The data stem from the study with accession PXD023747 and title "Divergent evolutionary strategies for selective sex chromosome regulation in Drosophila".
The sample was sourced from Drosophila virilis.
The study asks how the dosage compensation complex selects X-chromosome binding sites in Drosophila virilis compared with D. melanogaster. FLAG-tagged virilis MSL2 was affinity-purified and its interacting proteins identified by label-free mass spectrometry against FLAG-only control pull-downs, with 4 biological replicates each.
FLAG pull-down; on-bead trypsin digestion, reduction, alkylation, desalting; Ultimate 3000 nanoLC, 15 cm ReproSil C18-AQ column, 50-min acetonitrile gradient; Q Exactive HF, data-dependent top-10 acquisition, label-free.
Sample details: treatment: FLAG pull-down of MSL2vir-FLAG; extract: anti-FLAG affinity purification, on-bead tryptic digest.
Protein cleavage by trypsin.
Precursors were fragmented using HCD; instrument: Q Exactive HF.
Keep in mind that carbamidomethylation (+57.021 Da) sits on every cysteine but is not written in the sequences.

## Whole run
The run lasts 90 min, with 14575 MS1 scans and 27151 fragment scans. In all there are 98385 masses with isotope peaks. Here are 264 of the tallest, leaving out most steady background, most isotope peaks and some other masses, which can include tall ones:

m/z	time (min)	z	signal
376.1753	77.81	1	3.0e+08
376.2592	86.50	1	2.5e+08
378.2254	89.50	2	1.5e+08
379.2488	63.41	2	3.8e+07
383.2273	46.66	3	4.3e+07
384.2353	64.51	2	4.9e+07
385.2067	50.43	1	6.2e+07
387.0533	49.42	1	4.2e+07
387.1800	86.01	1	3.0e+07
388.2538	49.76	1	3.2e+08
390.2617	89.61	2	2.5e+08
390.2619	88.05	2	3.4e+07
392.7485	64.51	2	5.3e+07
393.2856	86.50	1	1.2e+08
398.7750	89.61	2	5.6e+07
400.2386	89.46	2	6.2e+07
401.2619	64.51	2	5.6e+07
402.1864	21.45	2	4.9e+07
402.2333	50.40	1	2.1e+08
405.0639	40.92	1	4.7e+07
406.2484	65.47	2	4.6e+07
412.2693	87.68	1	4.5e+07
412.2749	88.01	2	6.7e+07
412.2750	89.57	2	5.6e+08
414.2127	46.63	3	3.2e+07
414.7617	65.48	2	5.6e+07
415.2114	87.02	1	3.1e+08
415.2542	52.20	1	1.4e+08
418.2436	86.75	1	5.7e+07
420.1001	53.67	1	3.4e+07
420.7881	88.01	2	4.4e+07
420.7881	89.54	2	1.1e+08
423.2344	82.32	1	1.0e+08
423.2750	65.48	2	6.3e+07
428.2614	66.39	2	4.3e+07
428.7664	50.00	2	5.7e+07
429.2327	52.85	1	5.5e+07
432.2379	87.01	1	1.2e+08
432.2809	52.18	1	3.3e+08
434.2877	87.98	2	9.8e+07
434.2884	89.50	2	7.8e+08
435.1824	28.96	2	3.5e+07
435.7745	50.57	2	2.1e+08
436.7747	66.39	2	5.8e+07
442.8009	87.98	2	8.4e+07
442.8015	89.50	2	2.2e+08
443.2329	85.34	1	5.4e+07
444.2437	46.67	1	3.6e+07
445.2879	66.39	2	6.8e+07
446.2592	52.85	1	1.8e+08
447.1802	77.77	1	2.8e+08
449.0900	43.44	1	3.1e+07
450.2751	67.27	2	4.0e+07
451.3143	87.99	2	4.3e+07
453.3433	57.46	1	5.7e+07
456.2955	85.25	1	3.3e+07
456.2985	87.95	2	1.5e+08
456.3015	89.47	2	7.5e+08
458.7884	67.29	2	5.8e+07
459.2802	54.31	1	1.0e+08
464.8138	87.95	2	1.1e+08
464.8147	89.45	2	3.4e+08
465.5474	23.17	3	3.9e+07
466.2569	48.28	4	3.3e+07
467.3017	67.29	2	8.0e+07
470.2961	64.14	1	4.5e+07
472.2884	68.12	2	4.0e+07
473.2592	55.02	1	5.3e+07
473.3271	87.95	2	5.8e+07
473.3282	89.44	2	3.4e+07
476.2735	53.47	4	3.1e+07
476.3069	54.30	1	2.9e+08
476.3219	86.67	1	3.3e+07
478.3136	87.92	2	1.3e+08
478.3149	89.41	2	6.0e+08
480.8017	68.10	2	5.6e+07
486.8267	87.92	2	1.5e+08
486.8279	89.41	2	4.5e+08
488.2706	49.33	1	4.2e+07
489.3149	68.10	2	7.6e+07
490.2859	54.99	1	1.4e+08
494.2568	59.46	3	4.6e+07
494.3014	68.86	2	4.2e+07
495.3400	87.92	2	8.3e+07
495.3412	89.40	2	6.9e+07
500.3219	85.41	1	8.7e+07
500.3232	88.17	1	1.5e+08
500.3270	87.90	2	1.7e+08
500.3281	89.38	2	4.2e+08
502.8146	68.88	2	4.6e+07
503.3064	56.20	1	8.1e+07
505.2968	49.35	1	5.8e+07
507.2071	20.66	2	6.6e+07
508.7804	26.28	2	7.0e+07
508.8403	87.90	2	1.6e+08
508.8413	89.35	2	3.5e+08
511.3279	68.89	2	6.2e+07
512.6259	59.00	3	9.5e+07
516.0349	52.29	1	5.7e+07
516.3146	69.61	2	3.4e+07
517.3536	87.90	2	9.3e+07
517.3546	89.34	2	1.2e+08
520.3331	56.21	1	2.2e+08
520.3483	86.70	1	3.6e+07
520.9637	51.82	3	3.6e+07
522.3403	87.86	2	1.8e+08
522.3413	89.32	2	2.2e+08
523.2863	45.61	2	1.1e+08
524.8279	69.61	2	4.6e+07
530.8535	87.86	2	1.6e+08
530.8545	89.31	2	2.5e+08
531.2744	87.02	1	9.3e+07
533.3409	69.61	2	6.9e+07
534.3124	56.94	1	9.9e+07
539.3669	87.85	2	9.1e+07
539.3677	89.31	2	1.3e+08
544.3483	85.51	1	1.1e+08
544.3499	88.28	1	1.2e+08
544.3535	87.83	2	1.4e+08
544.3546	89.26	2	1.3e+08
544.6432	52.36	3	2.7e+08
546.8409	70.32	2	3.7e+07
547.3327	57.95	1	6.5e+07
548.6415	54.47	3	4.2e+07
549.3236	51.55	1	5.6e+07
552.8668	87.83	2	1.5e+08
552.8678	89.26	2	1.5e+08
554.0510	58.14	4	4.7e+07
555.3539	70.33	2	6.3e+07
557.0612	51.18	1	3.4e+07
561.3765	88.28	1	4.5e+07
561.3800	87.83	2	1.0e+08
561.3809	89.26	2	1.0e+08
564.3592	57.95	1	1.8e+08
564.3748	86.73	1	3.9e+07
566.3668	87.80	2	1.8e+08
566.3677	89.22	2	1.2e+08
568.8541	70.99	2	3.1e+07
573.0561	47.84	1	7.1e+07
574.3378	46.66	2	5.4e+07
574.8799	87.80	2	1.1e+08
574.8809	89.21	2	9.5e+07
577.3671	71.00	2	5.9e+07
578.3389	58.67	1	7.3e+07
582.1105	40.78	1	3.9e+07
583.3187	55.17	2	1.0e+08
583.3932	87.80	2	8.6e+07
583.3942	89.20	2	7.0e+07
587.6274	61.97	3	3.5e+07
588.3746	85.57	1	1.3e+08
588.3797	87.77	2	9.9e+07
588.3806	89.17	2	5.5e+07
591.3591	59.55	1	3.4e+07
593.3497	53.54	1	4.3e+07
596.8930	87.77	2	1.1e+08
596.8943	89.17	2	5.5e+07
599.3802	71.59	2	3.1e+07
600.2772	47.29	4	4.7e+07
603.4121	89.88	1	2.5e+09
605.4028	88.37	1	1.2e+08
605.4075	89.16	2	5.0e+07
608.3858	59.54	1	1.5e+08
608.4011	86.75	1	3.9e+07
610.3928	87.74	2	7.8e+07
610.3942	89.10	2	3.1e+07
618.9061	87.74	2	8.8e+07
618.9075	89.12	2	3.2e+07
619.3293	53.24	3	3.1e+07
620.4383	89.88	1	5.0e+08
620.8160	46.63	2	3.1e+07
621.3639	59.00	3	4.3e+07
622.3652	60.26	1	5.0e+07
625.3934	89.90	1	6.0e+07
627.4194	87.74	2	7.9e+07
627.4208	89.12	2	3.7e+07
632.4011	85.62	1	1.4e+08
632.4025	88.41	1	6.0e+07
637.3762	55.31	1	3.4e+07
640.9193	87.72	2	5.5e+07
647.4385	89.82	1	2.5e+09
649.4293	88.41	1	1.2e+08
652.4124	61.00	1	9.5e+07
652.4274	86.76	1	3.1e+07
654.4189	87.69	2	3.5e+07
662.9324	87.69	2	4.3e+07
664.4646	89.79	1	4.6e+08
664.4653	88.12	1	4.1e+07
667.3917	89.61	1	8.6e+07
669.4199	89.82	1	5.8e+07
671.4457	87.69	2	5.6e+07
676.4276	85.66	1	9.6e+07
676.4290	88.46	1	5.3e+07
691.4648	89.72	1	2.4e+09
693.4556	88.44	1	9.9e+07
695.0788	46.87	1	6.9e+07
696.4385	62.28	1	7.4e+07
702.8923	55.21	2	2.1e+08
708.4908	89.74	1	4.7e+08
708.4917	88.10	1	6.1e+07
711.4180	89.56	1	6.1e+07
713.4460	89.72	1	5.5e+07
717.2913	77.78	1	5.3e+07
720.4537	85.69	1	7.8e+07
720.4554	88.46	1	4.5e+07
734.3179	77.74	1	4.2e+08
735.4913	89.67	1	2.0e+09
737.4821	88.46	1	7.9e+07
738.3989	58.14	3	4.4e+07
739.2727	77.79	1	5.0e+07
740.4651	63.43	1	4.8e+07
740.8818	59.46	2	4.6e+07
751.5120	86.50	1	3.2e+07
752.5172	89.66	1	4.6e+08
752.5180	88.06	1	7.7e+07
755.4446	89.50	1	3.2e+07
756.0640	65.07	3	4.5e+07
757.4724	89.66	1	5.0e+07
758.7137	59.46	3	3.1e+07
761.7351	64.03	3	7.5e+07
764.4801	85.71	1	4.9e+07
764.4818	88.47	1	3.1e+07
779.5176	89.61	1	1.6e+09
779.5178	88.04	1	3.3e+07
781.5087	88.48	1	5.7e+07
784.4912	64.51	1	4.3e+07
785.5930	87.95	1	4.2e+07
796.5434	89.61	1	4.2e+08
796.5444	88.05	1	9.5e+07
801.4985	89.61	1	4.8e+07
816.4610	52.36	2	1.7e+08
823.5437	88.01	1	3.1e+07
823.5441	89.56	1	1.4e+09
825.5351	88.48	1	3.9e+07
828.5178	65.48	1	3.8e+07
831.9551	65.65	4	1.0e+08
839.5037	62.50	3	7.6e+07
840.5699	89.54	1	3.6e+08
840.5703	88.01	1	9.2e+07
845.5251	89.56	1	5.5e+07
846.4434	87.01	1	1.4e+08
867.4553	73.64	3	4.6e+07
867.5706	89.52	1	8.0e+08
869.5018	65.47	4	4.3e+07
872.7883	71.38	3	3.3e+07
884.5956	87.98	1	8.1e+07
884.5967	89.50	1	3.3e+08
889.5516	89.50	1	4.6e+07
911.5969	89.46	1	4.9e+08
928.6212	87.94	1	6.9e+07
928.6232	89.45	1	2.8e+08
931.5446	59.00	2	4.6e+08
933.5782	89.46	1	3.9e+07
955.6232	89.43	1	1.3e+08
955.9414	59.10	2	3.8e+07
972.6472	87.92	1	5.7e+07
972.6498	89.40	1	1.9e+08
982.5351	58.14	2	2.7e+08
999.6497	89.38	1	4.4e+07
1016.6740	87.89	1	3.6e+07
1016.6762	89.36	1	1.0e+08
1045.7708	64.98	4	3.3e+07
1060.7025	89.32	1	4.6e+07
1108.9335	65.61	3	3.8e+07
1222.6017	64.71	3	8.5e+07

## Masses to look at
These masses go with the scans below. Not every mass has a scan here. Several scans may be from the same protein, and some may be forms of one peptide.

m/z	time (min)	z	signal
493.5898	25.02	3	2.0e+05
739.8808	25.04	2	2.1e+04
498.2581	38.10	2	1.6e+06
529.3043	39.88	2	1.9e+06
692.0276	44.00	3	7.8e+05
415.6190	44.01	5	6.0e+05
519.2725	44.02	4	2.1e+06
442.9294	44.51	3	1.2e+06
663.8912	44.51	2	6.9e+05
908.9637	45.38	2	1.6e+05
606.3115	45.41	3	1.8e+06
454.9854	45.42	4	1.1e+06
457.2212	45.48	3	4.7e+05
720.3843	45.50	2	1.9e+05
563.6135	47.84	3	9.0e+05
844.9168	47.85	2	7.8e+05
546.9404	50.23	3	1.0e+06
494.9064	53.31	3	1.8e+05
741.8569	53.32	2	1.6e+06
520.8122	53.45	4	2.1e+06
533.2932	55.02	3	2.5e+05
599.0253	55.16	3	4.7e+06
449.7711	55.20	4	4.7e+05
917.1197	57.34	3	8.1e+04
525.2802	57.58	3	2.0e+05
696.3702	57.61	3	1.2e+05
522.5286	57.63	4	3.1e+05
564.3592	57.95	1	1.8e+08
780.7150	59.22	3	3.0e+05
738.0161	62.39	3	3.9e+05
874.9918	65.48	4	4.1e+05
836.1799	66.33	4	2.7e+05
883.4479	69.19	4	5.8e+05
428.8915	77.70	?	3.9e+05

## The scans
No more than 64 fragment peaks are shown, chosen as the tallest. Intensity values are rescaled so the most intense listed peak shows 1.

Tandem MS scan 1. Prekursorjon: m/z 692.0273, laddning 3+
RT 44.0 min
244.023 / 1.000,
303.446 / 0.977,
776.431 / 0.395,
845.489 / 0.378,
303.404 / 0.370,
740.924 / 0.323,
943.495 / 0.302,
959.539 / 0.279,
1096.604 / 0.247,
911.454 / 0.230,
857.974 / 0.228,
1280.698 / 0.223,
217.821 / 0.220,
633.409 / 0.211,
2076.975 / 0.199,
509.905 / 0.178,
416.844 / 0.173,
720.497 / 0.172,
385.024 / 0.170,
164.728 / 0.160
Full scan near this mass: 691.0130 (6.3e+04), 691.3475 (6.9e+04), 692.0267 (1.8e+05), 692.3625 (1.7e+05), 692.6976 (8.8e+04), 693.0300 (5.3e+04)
First choice: TSGNYATVIAHNPDTKKTR (confidence 0.99)
Peak labels:
ion	m/z
y5	633.409
y13++	740.924
y14++	776.431
y7	845.489
y15++	857.974
y17++	943.495
y8	959.539
y9	1096.604
y11	1280.698

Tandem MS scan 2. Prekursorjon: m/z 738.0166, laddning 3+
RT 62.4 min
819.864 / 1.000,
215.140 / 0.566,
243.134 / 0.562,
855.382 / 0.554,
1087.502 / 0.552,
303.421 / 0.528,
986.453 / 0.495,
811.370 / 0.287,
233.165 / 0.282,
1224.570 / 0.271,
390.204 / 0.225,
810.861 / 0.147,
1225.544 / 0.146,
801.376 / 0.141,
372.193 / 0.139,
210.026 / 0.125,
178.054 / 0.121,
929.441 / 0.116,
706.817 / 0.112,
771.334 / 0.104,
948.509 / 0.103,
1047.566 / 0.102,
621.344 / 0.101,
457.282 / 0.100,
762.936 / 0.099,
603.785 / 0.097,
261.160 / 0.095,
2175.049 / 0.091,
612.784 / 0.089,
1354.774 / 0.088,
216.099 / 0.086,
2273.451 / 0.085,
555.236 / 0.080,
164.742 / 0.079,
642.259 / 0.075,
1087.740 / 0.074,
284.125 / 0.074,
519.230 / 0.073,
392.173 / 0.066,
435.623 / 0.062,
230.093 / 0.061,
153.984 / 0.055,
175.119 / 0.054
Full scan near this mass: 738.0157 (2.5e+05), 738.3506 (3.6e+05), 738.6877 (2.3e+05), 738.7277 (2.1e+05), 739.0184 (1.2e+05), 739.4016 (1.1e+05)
First choice: ELFIAPEGMHTGQFVYCGR (confidence 0.99)
Peak labels:
ion	m/z
y1	175.119
a2	215.140
internal LF-CO	233.165
b2	243.134
internal LF	261.160
internal PEG	284.125
b3-H2O	372.193
b3	390.204
y3	392.173
y4	555.236
y10-H2O++	603.785
y10++	612.784
y12++	706.817
y13++	771.334
y6	801.376
y14-H2O++	810.861
y14++	819.864
y15++	855.382
y7	929.441
y8	986.453
y9	1087.502
y10	1224.570

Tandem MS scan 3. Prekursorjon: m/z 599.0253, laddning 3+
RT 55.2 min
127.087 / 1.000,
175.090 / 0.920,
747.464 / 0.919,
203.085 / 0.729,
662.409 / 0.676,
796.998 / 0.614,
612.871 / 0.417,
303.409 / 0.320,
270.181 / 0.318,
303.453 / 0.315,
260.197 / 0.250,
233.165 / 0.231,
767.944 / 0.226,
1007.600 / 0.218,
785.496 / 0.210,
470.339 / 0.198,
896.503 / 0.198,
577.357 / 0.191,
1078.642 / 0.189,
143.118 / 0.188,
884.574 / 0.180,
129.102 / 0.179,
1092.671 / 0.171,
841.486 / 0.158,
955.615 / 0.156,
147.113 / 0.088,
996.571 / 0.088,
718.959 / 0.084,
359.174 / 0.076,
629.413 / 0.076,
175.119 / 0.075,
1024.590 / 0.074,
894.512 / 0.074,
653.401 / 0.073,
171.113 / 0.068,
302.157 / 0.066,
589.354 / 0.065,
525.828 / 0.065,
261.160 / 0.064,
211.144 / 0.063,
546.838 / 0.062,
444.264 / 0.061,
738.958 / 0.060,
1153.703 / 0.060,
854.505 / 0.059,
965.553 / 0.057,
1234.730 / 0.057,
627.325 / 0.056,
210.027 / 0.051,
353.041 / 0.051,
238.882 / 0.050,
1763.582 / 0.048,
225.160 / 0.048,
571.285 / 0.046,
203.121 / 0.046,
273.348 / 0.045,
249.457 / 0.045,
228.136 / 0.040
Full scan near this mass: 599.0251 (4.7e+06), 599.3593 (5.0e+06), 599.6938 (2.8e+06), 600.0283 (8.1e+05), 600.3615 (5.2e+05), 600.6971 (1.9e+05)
First choice: AMVGIVAGGGRIDKPILK (confidence 0.99)
Peak labels:
ion	m/z
y1-H2O	129.102
internal GI-CO	143.118
y1	147.113
internal GI	171.113
a2	175.090
b2	203.085
internal PI	211.144
internal VAG	228.136
y2	260.197
internal VGI	270.181
b3	302.157
b4	359.174
y4	470.339
y11++	577.357
y12++	612.871
y13-H2O++	653.401
y13++	662.409
y14++	718.959
y15-NH3++	738.958
y15++	747.464
y16++	796.998
y11	1153.703

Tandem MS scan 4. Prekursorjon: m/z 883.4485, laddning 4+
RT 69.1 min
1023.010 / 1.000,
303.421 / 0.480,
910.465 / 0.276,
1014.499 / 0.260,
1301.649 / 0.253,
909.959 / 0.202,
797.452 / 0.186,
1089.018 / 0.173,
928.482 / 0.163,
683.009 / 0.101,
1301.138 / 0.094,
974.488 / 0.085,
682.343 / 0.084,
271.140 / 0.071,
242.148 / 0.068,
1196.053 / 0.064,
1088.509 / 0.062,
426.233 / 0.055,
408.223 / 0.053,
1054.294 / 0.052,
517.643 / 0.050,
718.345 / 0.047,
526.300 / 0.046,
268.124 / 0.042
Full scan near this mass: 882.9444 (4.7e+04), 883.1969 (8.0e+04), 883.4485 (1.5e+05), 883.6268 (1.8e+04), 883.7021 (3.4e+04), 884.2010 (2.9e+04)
First choice: ATLQIGNVMPLSQMPEGTIICNLEEKTGDRGR isolated at M+2 (confidence 0.60); else something else (confidence 0.40)
Peak labels:
ion	m/z
internal LQ	242.148
internal GNV	271.140
internal PLSQ	426.233
y18+++	682.343
b8	797.452
y16++	909.959
b9-H2O	910.465
b9	928.482
y17++	974.488
y18-NH3++	1014.499
y18++	1023.010
y19++	1088.509
y19++ M+1	1089.018
y21++	1196.053
y23++	1301.138
y23++ M+1	1301.649

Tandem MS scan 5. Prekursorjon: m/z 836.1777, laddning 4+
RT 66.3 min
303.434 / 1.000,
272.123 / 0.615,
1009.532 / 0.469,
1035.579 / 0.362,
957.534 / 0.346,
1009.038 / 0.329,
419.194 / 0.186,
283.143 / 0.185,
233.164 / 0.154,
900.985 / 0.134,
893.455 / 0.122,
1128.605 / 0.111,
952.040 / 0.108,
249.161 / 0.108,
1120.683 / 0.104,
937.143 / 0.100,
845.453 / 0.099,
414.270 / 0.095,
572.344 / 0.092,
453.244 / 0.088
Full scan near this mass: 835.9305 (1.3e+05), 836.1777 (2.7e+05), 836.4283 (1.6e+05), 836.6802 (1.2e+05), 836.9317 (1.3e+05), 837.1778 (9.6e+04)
First choice: DGVFIYFEDNAGVIVNNKGEMKGSAITGPVAK isolated at M+1 (confidence 0.75); else DGVFIYFEDN(+0.98)AGVIVNNKGEMKGSAITGPVAK (confidence 0.15)
Peak labels for the leading candidate:
ion	m/z
b3	272.123
y4	414.270
b4	419.194
y6	572.344
y18++	900.985
y27+++	937.143
y19++	957.534
y21++	1035.579

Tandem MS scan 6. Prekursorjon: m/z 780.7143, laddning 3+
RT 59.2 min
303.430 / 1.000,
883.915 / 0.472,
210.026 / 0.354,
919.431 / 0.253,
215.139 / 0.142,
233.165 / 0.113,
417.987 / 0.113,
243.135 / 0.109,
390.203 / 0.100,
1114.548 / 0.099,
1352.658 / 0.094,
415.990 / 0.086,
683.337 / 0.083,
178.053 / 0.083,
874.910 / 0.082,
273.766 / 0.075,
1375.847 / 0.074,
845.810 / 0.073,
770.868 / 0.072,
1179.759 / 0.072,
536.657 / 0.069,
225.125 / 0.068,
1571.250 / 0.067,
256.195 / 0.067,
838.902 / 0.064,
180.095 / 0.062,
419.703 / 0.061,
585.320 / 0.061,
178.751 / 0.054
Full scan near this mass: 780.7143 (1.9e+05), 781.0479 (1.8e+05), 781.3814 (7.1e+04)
Compared with scan 2, the neutral mass is about 128.09 Da heavier. The peaks in common include that scan's b2 and b3. Moved by the same mass, divided by the ion's charge: scan 2's y4 to 683.337 (y5 here), y8 to 1114.548 (y9 here), y10 to 1352.658 (y11 here), y12++ to 770.868 (y13++ here), y14++ to 883.915 (y15++ here).
First choice: ELFIAPEGMHTGQFVYCGRK (confidence 0.90)
Peak labels:
ion	m/z
a2	215.139
b2-H2O	225.125
b2	243.135
b3	390.203
y5	683.337
y13++	770.868
y15-H2O++	874.910
y15++	883.915
y16++	919.431
y9	1114.548
y11	1352.658

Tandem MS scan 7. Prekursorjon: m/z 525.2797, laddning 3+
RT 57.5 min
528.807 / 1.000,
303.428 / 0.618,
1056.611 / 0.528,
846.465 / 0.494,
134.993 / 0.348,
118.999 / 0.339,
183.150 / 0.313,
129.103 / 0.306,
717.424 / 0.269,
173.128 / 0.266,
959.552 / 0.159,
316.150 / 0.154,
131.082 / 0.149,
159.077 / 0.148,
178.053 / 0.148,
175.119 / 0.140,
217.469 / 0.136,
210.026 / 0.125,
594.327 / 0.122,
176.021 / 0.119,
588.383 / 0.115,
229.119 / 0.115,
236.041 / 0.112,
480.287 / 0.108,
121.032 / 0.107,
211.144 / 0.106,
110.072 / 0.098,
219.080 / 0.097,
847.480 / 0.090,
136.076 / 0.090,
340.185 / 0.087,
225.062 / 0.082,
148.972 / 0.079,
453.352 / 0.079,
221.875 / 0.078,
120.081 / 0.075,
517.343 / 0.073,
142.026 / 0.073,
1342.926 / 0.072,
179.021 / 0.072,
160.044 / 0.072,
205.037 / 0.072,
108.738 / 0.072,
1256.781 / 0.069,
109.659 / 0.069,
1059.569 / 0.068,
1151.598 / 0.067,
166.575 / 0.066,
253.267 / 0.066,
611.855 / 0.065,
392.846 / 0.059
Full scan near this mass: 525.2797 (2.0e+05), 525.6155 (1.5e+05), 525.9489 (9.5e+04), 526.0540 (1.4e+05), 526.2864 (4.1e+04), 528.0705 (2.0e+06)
First choice: ASLDMPLEEATLKR (confidence 0.99)
Peak labels:
ion	m/z
a2	131.082
b2	159.077
y1	175.119
internal SLD	316.150
internal PLE	340.185
y8++	480.287
y4	517.343
y9++	528.807
y5	588.383
y10++	594.327
y6	717.424
y7	846.465
y8	959.552
y9	1056.611

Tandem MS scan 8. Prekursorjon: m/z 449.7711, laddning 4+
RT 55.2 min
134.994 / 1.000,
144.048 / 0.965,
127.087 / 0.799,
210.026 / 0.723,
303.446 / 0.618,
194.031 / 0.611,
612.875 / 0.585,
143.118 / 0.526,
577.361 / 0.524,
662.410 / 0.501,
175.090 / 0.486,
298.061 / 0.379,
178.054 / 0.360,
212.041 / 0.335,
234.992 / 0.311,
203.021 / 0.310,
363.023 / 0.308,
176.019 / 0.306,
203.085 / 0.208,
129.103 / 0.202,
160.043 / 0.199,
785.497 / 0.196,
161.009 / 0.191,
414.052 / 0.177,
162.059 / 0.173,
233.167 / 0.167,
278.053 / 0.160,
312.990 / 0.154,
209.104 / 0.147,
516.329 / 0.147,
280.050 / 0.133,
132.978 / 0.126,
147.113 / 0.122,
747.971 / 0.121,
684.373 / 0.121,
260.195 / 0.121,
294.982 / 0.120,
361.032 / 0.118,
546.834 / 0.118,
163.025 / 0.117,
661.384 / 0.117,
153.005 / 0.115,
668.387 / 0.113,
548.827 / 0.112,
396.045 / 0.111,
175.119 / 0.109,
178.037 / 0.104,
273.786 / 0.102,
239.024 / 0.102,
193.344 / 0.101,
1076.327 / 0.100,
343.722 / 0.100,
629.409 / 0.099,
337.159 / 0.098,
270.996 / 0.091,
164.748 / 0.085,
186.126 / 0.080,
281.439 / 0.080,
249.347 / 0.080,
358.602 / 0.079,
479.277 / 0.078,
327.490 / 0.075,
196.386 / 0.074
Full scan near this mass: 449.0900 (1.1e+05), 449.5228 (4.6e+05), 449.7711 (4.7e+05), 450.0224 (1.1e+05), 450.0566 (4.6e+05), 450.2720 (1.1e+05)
First choice: AMVGIVAGGGRIDKPILK isolated at M+1 (confidence 0.90)
Peak labels:
ion	m/z
y1-H2O	129.103
y1	147.113
a2	175.090
b2	203.085
y2	260.195
y11++	577.361
y12++	612.875
y13++	662.410

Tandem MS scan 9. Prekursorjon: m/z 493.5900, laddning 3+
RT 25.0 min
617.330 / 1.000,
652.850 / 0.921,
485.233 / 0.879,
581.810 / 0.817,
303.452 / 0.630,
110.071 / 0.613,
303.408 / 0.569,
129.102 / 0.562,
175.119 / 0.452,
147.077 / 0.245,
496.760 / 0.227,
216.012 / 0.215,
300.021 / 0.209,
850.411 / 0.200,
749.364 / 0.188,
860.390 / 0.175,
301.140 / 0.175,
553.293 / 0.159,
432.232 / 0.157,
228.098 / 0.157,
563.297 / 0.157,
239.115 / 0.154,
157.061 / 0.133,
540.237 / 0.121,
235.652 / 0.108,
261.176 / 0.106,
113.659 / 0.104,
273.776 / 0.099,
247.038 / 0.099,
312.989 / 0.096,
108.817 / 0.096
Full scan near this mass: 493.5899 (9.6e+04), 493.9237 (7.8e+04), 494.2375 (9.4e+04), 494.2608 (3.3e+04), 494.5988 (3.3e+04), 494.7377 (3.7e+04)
First choice: SSAAGLESEKSTRR (confidence 0.99)
Peak labels:
ion	m/z
a2	147.077
b2-H2O	157.061
y1	175.119
b3-H2O	228.098
y7++	432.232
y8++	496.760
y9++	553.293
y10++	581.810
y11++	617.330
y12++	652.850

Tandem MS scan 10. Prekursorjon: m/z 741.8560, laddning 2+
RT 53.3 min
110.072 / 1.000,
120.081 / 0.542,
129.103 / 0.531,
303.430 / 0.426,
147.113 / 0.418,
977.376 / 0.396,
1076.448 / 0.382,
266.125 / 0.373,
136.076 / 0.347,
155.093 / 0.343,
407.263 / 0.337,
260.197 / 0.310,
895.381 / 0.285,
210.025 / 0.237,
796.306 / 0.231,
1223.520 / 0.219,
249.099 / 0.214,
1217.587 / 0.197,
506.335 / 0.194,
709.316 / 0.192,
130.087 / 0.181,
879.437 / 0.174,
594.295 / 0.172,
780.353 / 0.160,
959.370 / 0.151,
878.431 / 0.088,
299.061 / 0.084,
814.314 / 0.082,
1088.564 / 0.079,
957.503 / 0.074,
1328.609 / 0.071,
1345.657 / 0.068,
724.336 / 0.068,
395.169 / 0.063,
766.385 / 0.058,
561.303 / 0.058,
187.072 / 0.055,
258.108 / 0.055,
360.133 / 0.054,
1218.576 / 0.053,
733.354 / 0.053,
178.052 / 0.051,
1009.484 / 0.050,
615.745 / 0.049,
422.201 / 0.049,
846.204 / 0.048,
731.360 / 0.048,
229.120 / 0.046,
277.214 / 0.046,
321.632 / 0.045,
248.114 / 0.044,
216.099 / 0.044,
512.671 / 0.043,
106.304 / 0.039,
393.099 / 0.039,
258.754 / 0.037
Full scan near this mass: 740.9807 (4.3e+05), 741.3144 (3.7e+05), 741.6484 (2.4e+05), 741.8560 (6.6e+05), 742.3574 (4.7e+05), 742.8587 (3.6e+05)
First choice: HQEMNSSYVFLK (confidence 0.99)
Peak labels:
ion	m/z
H immonium	110.072
F immonium	120.081
y1-H2O	129.103
y1-NH3	130.087
Y immonium	136.076
y1	147.113
b2-H2O	248.114
b2-NH3	249.099
internal QE	258.108
y2	260.197
b2	266.125
b3	395.169
y3	407.263
y4	506.335
precursor-NH3++	733.354
b7-H2O	796.306
b7	814.314
y8	957.503
b8-H2O	959.370
b8	977.376
b9	1076.448
y10	1217.587
b10	1223.520
y11-NH3	1328.609
y11	1345.657

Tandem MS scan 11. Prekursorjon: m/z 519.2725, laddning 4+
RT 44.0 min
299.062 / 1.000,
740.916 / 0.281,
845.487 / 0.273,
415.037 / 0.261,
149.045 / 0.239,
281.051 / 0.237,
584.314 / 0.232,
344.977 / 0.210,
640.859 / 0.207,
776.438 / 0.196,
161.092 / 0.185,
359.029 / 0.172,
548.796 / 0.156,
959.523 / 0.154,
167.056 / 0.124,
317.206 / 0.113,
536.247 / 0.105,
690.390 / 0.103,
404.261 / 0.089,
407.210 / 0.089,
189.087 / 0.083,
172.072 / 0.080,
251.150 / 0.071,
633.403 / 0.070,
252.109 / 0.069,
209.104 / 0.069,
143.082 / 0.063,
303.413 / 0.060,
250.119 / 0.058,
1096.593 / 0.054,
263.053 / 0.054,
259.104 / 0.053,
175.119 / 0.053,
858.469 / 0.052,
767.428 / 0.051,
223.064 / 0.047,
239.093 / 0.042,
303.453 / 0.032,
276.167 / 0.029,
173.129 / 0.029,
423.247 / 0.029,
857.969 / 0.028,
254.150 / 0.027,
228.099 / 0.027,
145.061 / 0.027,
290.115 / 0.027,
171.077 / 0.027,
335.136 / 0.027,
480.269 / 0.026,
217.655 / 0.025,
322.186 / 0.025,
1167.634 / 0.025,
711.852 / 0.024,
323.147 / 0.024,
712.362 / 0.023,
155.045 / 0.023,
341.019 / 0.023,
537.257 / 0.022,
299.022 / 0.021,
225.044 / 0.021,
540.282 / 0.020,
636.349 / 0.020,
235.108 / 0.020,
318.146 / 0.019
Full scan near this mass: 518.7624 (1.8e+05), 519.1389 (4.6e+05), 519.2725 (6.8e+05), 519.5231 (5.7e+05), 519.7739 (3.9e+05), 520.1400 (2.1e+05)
Same neutral mass as scan 1, at another charge and at about the same time. Shared peaks include that scan's y5, y7, y8, y9, y13++, y14++ and y15++.
First choice: TSGNYATVIAHNPDTKKTR (confidence 0.99)
Peak labels:
ion	m/z
internal SG	145.061
a2	161.092
b2-H2O	171.077
internal GN	172.072
y1	175.119
b2	189.087
internal AH	209.104
b3-H2O	228.099
internal YA	235.108
internal HN	252.109
internal SGN	259.104
y2	276.167
y5++	317.206
internal IAH	322.186
internal AHN	323.147
internal GNY	335.136
y3	404.261
y7++	423.247
y8++	480.269
y9-NH3++	540.282
y9++	548.796
y10++	584.314
y5	633.403
y11++	640.859
y12++	690.390
y13++	740.916
y14-H2O++	767.428
y14++	776.438
y7	845.487
y15++	857.969
y15++ M+1	858.469
y8	959.523
y9	1096.593
y10	1167.634

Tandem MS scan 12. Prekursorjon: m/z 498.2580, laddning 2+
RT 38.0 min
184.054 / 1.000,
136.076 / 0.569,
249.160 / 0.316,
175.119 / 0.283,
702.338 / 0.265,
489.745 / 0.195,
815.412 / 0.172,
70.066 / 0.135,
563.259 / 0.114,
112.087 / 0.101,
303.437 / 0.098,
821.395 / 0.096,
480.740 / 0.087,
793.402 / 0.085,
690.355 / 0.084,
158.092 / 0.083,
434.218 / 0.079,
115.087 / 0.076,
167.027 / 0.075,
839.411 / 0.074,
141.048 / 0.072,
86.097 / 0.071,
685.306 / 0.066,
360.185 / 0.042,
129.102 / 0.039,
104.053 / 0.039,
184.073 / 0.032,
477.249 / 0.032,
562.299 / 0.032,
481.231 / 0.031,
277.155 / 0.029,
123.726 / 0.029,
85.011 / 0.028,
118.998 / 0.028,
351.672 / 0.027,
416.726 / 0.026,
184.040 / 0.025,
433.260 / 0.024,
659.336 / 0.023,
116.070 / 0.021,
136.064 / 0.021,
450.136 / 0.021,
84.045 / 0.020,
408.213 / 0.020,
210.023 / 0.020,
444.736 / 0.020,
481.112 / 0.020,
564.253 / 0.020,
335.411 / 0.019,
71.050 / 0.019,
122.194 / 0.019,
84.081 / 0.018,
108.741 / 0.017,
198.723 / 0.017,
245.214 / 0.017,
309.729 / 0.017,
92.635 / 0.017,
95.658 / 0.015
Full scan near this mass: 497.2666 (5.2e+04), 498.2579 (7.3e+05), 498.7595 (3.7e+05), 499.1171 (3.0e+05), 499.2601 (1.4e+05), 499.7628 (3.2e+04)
First choice: YLREQMR (confidence 0.99)
Peak labels:
ion	m/z
E-H2O immonium	84.045
L/I immonium	86.097
M immonium	104.053
R-NH3 immonium	112.087
Y immonium	136.076
y1-NH3	158.092
y1	175.119
a2	249.160
b2	277.155
y5-NH3++	351.672
y5++	360.185
y6-NH3++	408.213
y6++	416.726
b3	433.260
y3	434.218
precursor-NH3++	489.745
b4	562.299
y4	563.259
b5	690.355
y5-NH3	702.338
a6	793.402
y6-NH3	815.412
b6	821.395

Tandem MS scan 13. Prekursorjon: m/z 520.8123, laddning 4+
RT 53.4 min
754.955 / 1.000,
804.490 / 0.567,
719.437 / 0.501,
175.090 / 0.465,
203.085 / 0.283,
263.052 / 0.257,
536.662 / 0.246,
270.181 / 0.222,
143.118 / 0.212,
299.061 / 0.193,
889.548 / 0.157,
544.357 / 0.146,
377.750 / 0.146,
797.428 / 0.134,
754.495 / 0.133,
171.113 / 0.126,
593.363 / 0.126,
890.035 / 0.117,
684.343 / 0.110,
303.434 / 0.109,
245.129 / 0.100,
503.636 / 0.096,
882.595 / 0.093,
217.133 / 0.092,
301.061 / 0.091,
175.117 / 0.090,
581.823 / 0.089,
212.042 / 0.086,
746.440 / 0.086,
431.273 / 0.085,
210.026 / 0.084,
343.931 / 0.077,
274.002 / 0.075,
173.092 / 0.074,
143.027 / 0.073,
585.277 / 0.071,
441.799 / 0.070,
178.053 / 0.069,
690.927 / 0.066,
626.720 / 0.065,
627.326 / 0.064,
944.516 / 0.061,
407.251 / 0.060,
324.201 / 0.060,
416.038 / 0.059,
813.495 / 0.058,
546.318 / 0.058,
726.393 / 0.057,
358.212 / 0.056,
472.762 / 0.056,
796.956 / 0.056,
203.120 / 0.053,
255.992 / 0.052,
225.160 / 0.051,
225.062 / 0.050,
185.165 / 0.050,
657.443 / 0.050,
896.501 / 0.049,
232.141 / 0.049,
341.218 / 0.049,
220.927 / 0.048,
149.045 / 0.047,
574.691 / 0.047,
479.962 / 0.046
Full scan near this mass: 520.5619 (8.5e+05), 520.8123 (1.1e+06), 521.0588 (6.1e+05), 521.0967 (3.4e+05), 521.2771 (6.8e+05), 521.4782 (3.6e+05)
First choice: AMVGIVAGGGRIDKPILKAGR isolated at M+1 (confidence 0.99)
Peak labels:
ion	m/z
internal GI-CO	143.118
internal GI	171.113
a2	175.090
y1	175.117
b2	203.085
y2	232.141
internal VGI	270.181
internal GIVA	341.218
y7++	377.750
y4	431.273
y8++	441.799
y14+++	479.962
y15+++	503.636
y16+++	536.662
y5	544.357
y18+++	593.363
y6	657.443
y13++	690.927
y14++	719.437
y15-NH3++	746.440
y7	754.495
y15++	754.955
y16++	804.490
y8	882.595
y18++	889.548

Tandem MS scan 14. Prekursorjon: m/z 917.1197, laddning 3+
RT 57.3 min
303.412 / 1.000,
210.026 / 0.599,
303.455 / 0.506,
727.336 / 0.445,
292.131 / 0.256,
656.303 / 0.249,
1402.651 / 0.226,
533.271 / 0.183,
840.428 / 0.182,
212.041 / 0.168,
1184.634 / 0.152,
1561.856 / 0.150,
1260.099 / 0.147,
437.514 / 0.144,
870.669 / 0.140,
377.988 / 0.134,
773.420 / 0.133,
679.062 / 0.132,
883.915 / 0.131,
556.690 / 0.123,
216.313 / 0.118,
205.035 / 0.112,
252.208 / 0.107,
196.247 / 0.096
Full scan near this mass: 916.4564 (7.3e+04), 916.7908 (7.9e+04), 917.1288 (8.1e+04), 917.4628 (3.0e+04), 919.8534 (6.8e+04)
First choice: YQQLIN(+0.98)ESKQLTGSTTDLAGSSSYR isolated at M+1 (confidence 0.45); else YQQLINESKQLTGSTTDLAGSSSYR isolated at M+2 (confidence 0.35); else YQQLINESKQ(+0.98)LTGSTTDLAGSSSYR isolated at M+1 (confidence 0.10)
Peak labels for the leading candidate:
ion	m/z
b2	292.131
b4	533.271
y6	656.303
y7	727.336
y8	840.428
y14	1402.651

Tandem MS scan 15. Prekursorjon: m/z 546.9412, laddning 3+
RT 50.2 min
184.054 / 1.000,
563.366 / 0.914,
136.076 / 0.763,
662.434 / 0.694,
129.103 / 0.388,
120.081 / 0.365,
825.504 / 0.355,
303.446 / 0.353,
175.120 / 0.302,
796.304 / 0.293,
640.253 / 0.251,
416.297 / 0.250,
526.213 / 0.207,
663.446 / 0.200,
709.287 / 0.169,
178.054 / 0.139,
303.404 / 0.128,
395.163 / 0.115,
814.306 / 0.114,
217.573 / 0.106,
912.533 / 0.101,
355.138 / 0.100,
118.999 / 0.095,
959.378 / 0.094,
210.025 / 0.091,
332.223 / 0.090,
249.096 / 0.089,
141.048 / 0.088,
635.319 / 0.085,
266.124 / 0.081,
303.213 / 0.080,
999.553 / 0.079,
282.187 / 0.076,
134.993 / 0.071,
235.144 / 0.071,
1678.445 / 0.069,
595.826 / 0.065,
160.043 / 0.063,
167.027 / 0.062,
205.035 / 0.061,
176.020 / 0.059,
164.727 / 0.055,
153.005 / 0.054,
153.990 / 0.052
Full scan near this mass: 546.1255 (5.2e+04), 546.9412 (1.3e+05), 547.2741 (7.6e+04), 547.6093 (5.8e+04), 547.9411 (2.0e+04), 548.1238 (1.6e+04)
Relative to scan 10, the neutral mass is about 156.10 Da heavier. The peaks in common include scan 10's b2, b3 and b7. Shifted by that mass: that scan's y1 to 303.213 (y2 here), y2 to 416.297 (y3 here), y3 to 563.366 (y4 here), y4 to 662.434 (y5 here).
First choice: HQEMNSSYVFLKR (confidence 0.99)
Peak labels:
ion	m/z
F immonium	120.081
Y immonium	136.076
y1	175.120
b2-NH3	249.096
b2	266.124
y4++	282.187
y2	303.213
b6-H2O++	355.138
b3	395.163
y3	416.297
b4	526.213
y4	563.366
b5	640.253
y5	662.434
b7-H2O	796.304
b7	814.306
y6	825.504
y7	912.533
b8-H2O	959.378
y8	999.553

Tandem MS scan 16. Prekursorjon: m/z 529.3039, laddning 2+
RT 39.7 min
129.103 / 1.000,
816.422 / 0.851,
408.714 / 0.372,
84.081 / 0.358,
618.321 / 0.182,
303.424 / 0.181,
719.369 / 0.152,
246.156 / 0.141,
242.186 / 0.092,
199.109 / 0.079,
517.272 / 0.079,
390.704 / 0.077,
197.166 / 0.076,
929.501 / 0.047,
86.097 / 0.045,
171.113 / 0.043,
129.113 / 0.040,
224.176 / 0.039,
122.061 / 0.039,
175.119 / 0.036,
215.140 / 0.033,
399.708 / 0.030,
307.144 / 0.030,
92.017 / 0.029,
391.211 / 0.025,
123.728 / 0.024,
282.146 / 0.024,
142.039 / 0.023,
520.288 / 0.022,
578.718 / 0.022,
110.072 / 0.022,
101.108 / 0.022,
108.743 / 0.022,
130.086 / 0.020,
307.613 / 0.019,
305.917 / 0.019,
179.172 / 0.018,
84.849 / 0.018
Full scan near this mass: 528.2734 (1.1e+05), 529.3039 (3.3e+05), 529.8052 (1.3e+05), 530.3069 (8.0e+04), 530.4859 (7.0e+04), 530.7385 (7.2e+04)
First choice: KLPTTAAEAR (confidence 0.99)
Peak labels:
ion	m/z
K-NH3 immonium	84.081
L/I immonium	86.097
a1	101.108
R immonium	129.113
internal PT-CO	171.113
y1	175.119
internal PT	199.109
b2-H2O	224.176
b2	242.186
y2	246.156
y8-H2O++	399.708
y8++	408.714
y5	517.272
y6	618.321
y7	719.369
y8	816.422
y9	929.501

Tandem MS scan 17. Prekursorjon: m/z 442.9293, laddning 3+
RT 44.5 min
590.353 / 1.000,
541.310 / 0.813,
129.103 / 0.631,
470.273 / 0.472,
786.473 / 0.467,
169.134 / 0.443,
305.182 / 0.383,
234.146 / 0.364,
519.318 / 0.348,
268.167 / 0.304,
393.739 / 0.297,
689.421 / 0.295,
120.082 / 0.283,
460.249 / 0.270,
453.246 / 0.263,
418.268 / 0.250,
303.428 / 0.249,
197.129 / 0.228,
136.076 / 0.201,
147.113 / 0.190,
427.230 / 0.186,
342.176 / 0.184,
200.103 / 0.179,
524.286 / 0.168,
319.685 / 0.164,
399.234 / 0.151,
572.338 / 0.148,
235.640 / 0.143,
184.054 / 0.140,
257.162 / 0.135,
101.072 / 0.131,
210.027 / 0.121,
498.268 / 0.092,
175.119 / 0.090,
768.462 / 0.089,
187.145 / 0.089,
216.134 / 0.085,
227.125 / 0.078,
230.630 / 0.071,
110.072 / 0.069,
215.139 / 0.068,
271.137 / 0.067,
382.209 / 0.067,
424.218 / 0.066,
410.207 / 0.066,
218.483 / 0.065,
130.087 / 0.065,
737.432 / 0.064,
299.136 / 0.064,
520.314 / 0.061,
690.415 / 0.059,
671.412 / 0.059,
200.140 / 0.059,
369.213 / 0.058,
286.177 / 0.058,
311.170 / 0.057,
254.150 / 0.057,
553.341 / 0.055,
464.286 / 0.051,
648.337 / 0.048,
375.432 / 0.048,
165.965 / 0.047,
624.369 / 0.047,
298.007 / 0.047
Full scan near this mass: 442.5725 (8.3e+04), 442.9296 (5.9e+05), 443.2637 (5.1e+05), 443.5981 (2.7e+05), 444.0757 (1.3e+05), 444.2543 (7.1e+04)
First choice: AKAQAAPVATLASK (confidence 0.99)
Peak labels:
ion	m/z
Q immonium	101.072
y1-H2O	129.103
y1-NH3	130.087
y1	147.113
internal PV-CO	169.134
internal TL-CO	187.145
internal PV	197.129
internal AQ	200.103
b2	200.140
internal TL	215.139
y2-H2O	216.134
b5-NH3++	227.125
y2	234.146
b5++	235.640
b3-NH3	254.150
internal APV	268.167
internal ATL	286.177
y3	305.182
b7-NH3++	311.170
b7++	319.685
internal AQAA	342.176
internal PVAT	369.213
b4-NH3	382.209
y8++	393.739
b4	399.234
y4	418.268
b5-NH3	453.246
b5	470.273
y5	519.318
b6-NH3	524.286
b6	541.310
y6-H2O	572.338
y6	590.353
y7-H2O	671.412
y7	689.421
b8	737.432
y8-H2O	768.462
y8	786.473

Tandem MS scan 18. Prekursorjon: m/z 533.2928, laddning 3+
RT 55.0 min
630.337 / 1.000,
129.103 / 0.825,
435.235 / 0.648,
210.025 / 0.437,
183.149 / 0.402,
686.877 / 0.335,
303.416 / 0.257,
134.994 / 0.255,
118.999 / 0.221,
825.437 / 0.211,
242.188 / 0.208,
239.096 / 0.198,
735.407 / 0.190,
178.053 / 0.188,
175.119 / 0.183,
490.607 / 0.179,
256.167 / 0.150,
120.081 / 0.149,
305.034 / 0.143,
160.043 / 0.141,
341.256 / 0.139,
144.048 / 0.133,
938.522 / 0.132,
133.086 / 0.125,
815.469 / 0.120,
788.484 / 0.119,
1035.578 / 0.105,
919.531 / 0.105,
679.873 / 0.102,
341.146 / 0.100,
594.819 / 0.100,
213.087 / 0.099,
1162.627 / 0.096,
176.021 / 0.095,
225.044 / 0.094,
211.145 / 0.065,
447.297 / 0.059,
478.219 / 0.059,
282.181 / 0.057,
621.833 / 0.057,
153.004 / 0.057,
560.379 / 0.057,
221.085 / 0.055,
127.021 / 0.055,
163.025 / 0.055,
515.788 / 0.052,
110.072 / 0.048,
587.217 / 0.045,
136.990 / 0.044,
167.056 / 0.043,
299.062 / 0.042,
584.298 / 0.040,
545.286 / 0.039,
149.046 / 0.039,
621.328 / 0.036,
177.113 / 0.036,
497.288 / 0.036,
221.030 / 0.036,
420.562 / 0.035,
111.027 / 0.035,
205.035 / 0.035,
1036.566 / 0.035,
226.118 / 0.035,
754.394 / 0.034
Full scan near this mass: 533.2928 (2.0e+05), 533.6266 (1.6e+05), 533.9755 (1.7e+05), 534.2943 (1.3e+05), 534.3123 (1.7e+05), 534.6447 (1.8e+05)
First choice: GAPLAVVHFRDPYR (confidence 0.99)
Peak labels:
ion	m/z
H immonium	110.072
F immonium	120.081
y1	175.119
b3	226.118
internal APL	282.181
y3	435.235
y12+++	490.607
y8++	545.286
y9++	594.819
y10-H2O++	621.328
y10++	630.337
y11++	686.877
y12++	735.407
Likely co-fragmented peptide: LKVPDQMDIIKTAK (3+, m/z 533.98): b2 242.188, b3 341.256, y4 447.297, y5 560.379, y7 788.484, y8 919.531

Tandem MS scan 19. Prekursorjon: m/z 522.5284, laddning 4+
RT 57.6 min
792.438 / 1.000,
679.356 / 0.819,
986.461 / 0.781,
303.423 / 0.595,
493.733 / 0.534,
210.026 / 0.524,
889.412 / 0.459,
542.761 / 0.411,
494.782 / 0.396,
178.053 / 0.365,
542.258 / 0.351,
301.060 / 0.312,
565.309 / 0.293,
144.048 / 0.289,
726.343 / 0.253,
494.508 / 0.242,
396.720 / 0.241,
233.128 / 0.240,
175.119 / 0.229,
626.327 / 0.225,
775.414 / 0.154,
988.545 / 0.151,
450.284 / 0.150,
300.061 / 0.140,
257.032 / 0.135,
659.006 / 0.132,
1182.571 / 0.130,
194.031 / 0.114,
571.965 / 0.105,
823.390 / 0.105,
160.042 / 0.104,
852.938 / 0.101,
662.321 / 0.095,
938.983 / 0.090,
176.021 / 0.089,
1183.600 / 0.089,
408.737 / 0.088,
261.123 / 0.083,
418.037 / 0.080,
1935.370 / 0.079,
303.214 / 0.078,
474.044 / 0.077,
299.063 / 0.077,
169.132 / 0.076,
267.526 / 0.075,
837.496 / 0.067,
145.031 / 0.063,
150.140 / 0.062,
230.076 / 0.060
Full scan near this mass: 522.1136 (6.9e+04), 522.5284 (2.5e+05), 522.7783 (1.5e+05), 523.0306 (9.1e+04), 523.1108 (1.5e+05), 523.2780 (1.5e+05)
First choice: IPYVRPEEDPVLNDFKR (confidence 0.99)
Peak labels:
ion	m/z
y1	175.119
y2	303.214
y6++	396.720
y3	450.284
y8++	494.782
y4	565.309
y14+++	571.965
y15+++	626.327
y5-NH3	662.321
y5	679.356
y6-NH3	775.414
y6	792.438
y15++	938.983
y8	988.545

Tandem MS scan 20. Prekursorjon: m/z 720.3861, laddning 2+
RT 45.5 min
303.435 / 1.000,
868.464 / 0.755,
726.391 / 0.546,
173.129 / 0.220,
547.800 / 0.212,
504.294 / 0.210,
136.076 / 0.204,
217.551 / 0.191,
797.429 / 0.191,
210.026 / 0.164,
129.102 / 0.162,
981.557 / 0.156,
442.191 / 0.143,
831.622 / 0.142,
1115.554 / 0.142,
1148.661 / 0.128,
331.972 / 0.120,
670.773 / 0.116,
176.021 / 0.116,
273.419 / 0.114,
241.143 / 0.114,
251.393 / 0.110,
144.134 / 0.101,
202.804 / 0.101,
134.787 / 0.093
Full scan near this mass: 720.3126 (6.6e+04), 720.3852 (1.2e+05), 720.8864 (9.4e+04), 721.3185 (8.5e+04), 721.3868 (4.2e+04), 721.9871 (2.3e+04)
First choice: QTQTIAAPASAQPR (confidence 0.90)
Peak labels:
ion	m/z
b4-NH3	442.191
y7	726.391
y8	797.429
y9	868.464
y10	981.557

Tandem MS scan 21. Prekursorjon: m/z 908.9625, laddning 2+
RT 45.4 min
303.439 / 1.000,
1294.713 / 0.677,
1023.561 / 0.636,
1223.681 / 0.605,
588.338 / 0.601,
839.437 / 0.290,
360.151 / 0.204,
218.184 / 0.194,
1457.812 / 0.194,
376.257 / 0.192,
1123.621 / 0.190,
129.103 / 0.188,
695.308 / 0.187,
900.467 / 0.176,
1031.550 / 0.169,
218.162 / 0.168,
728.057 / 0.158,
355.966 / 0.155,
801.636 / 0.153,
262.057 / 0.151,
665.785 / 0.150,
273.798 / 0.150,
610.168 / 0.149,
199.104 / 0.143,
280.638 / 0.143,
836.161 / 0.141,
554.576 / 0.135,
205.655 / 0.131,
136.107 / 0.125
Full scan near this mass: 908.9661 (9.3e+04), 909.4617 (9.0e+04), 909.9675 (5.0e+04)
Against scan 1, this peptide measures about 257.15 Da lighter. Shifted by that mass: scan 1's y5 to 376.257 (y3 here), y7 to 588.338 (y5 here), y9 to 839.437 (y7 here), y11 to 1023.561 (y9 here).
First choice: TSGNYATVIAHNPDTKK (confidence 0.99)
Peak labels:
ion	m/z
y1-H2O	129.103
b4	360.151
y3	376.257
y5	588.338
b7	695.308
y7	839.437
precursor-NH3++	900.467
y9	1023.561
y11	1223.681
y12	1294.713

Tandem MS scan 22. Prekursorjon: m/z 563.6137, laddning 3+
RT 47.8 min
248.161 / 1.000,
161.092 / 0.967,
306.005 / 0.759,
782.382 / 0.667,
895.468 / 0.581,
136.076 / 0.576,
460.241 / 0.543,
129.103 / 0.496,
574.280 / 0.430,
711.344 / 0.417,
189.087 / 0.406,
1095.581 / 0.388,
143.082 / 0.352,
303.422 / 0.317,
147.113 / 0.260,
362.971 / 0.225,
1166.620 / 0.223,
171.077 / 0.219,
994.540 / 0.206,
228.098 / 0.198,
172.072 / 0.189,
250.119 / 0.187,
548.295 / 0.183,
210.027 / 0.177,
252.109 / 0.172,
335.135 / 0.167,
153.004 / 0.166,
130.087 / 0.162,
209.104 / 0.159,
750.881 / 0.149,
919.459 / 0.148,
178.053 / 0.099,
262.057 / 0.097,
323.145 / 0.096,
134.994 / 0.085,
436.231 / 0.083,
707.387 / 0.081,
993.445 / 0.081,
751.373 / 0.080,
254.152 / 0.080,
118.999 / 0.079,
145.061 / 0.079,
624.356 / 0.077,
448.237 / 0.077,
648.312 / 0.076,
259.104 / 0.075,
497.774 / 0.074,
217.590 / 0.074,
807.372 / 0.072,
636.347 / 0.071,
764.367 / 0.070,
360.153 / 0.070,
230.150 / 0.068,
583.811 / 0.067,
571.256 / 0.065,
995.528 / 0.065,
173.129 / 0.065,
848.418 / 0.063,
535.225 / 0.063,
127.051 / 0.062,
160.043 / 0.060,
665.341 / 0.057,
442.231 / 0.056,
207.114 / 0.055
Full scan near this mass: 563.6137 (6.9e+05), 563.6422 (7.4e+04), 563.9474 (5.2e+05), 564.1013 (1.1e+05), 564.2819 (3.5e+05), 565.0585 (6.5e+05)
Against scan 21, this peptide measures about 128.09 Da lighter. The peaks in common include scan 21's b4. Shifted by that mass: scan 21's y3 to 248.161 (y2 here), y5 to 460.241 (y4 here), y7 to 711.344 (y6 here), y9 to 895.468 (y8 here), y11 to 1095.581 (y10 here).
First choice: TSGNYATVIAHNPDTK (confidence 0.99)
Peak labels:
ion	m/z
internal SG-H2O	127.051
y1-H2O	129.103
y1-NH3	130.087
Y immonium	136.076
internal SG	145.061
y1	147.113
a2	161.092
b2-H2O	171.077
internal GN	172.072
b2	189.087
internal AH	209.104
b3-H2O	228.098
y2-H2O	230.150
y2	248.161
internal HN	252.109
internal SGN	259.104
internal AHN	323.145
internal GNY	335.135
b4	360.153
internal IAHN	436.231
y4-H2O	442.231
y8++	448.237
y4	460.241
y9++	497.774
y10++	548.295
y5	574.280
y11++	583.811
y12++	665.341
y6	711.344
y14++	750.881
y7-H2O	764.367
y7	782.382
y8	895.468
y9	994.540
y10	1095.581
y11	1166.620

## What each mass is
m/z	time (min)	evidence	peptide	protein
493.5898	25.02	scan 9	SSAAGLESEKSTRR	Uncharacterized protein (B4M5U9)
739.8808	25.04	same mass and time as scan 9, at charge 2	SSAAGLESEKSTRR	Uncharacterized protein (B4M5U9)
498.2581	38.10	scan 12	YLREQMR	Dvir\msl-1
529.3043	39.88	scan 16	KLPTTAAEAR	Dvir\msl-1
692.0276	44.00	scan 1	TSGNYATVIAHNPDTKKTR	Large ribosomal subunit protein uL2 (B4LDV0)
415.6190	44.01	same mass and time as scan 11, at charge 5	TSGNYATVIAHNPDTKKTR	Large ribosomal subunit protein uL2 (B4LDV0)
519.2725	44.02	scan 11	TSGNYATVIAHNPDTKKTR	Large ribosomal subunit protein uL2 (B4LDV0)
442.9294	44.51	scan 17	AKAQAAPVATLASK	Dvir\msl-1
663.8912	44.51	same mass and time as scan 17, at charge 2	AKAQAAPVATLASK	Dvir\msl-1
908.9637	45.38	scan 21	TSGNYATVIAHNPDTKK	Large ribosomal subunit protein uL2 (B4LDV0)
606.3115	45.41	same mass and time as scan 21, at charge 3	TSGNYATVIAHNPDTKK	Large ribosomal subunit protein uL2 (B4LDV0)
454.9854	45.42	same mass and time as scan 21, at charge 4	TSGNYATVIAHNPDTKK	Large ribosomal subunit protein uL2 (B4LDV0)
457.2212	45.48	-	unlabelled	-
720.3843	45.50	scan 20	QTQTIAAPASAQPR	Uncharacterized protein, isoform A (B4LI40)
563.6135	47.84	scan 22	TSGNYATVIAHNPDTK	Large ribosomal subunit protein uL2 (B4LDV0)
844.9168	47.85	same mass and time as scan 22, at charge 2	TSGNYATVIAHNPDTK	Large ribosomal subunit protein uL2 (B4LDV0)
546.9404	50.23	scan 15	HQEMNSSYVFLKR	Dvir\msl-1
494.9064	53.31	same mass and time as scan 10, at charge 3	HQEMNSSYVFLK	Dvir\msl-1
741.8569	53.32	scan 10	HQEMNSSYVFLK	Dvir\msl-1
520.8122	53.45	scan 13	AMVGIVAGGGRIDKPILKAGR isolated at M+1	Large ribosomal subunit protein uL2 (B4LDV0)
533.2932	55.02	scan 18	GAPLAVVHFRDPYR	Large ribosomal subunit protein uL2 (B4LDV0)
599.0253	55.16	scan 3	AMVGIVAGGGRIDKPILK	Large ribosomal subunit protein uL2 (B4LDV0)
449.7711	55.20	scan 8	AMVGIVAGGGRIDKPILK isolated at M+1	Large ribosomal subunit protein uL2 (B4LDV0)
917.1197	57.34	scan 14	YQQLIN(+0.98)ESKQLTGSTTDLAGSSSYR isolated at M+1 (uncertain)	Uncharacterized protein, isoform A (B4LI40)
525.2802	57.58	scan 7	ASLDMPLEEATLKR	Uncharacterized protein, isoform A (B4LI40)
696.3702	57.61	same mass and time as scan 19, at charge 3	IPYVRPEEDPVLNDFKR	Uncharacterized protein (B4M5U9)
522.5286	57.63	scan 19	IPYVRPEEDPVLNDFKR	Uncharacterized protein (B4M5U9)
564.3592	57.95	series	likely a PEG-type polymer or detergent, one of a series 44.026 Da apart in neutral mass	-
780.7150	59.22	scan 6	ELFIAPEGMHTGQFVYCGRK	Large ribosomal subunit protein uL2 (B4LDV0)
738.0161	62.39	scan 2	ELFIAPEGMHTGQFVYCGR	Large ribosomal subunit protein uL2 (B4LDV0)
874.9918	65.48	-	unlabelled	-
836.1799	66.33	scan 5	DGVFIYFEDNAGVIVNNKGEMKGSAITGPVAK isolated at M+1 (uncertain)	Large ribosomal subunit protein uL14 (B4LMW0)
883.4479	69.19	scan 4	ATLQIGNVMPLSQMPEGTIICNLEEKTGDRGR isolated at M+2 (uncertain)	Large ribosomal subunit protein uL2 (B4LDV0), if the peptide is right
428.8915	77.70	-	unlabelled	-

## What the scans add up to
- Scans 1, 2, 3, 6, 8, 11, 13, 18, 21 and 22: 8 peptides of Large ribosomal subunit protein uL2 (Dvir\GJ12374, B4LDV0). These scans cover residues 55-68, 74-93, 129-147 and 164-184 of its 256 residues. Scan 4 may belong here too.
- Scans 7, 14 and 20: 3 peptides of Uncharacterized protein, isoform A (Dvir\GJ12793, B4LI40). These scans cover residues 291-304, 547-560 and 801-825 of its 964 residues.
- Scans 9 and 19: 2 peptides of Uncharacterized protein (Dvir\GJ10510, B4M5U9). These scans cover residues 104-120 and 268-281 of its 307 residues.
- Scans 10, 12, 15, 16 and 17: 5 peptides of Male-specific lethal 1 (Dvir\msl-1, B4LSK2). These scans cover residues 901-907 and 984-1020 of its 1027 residues.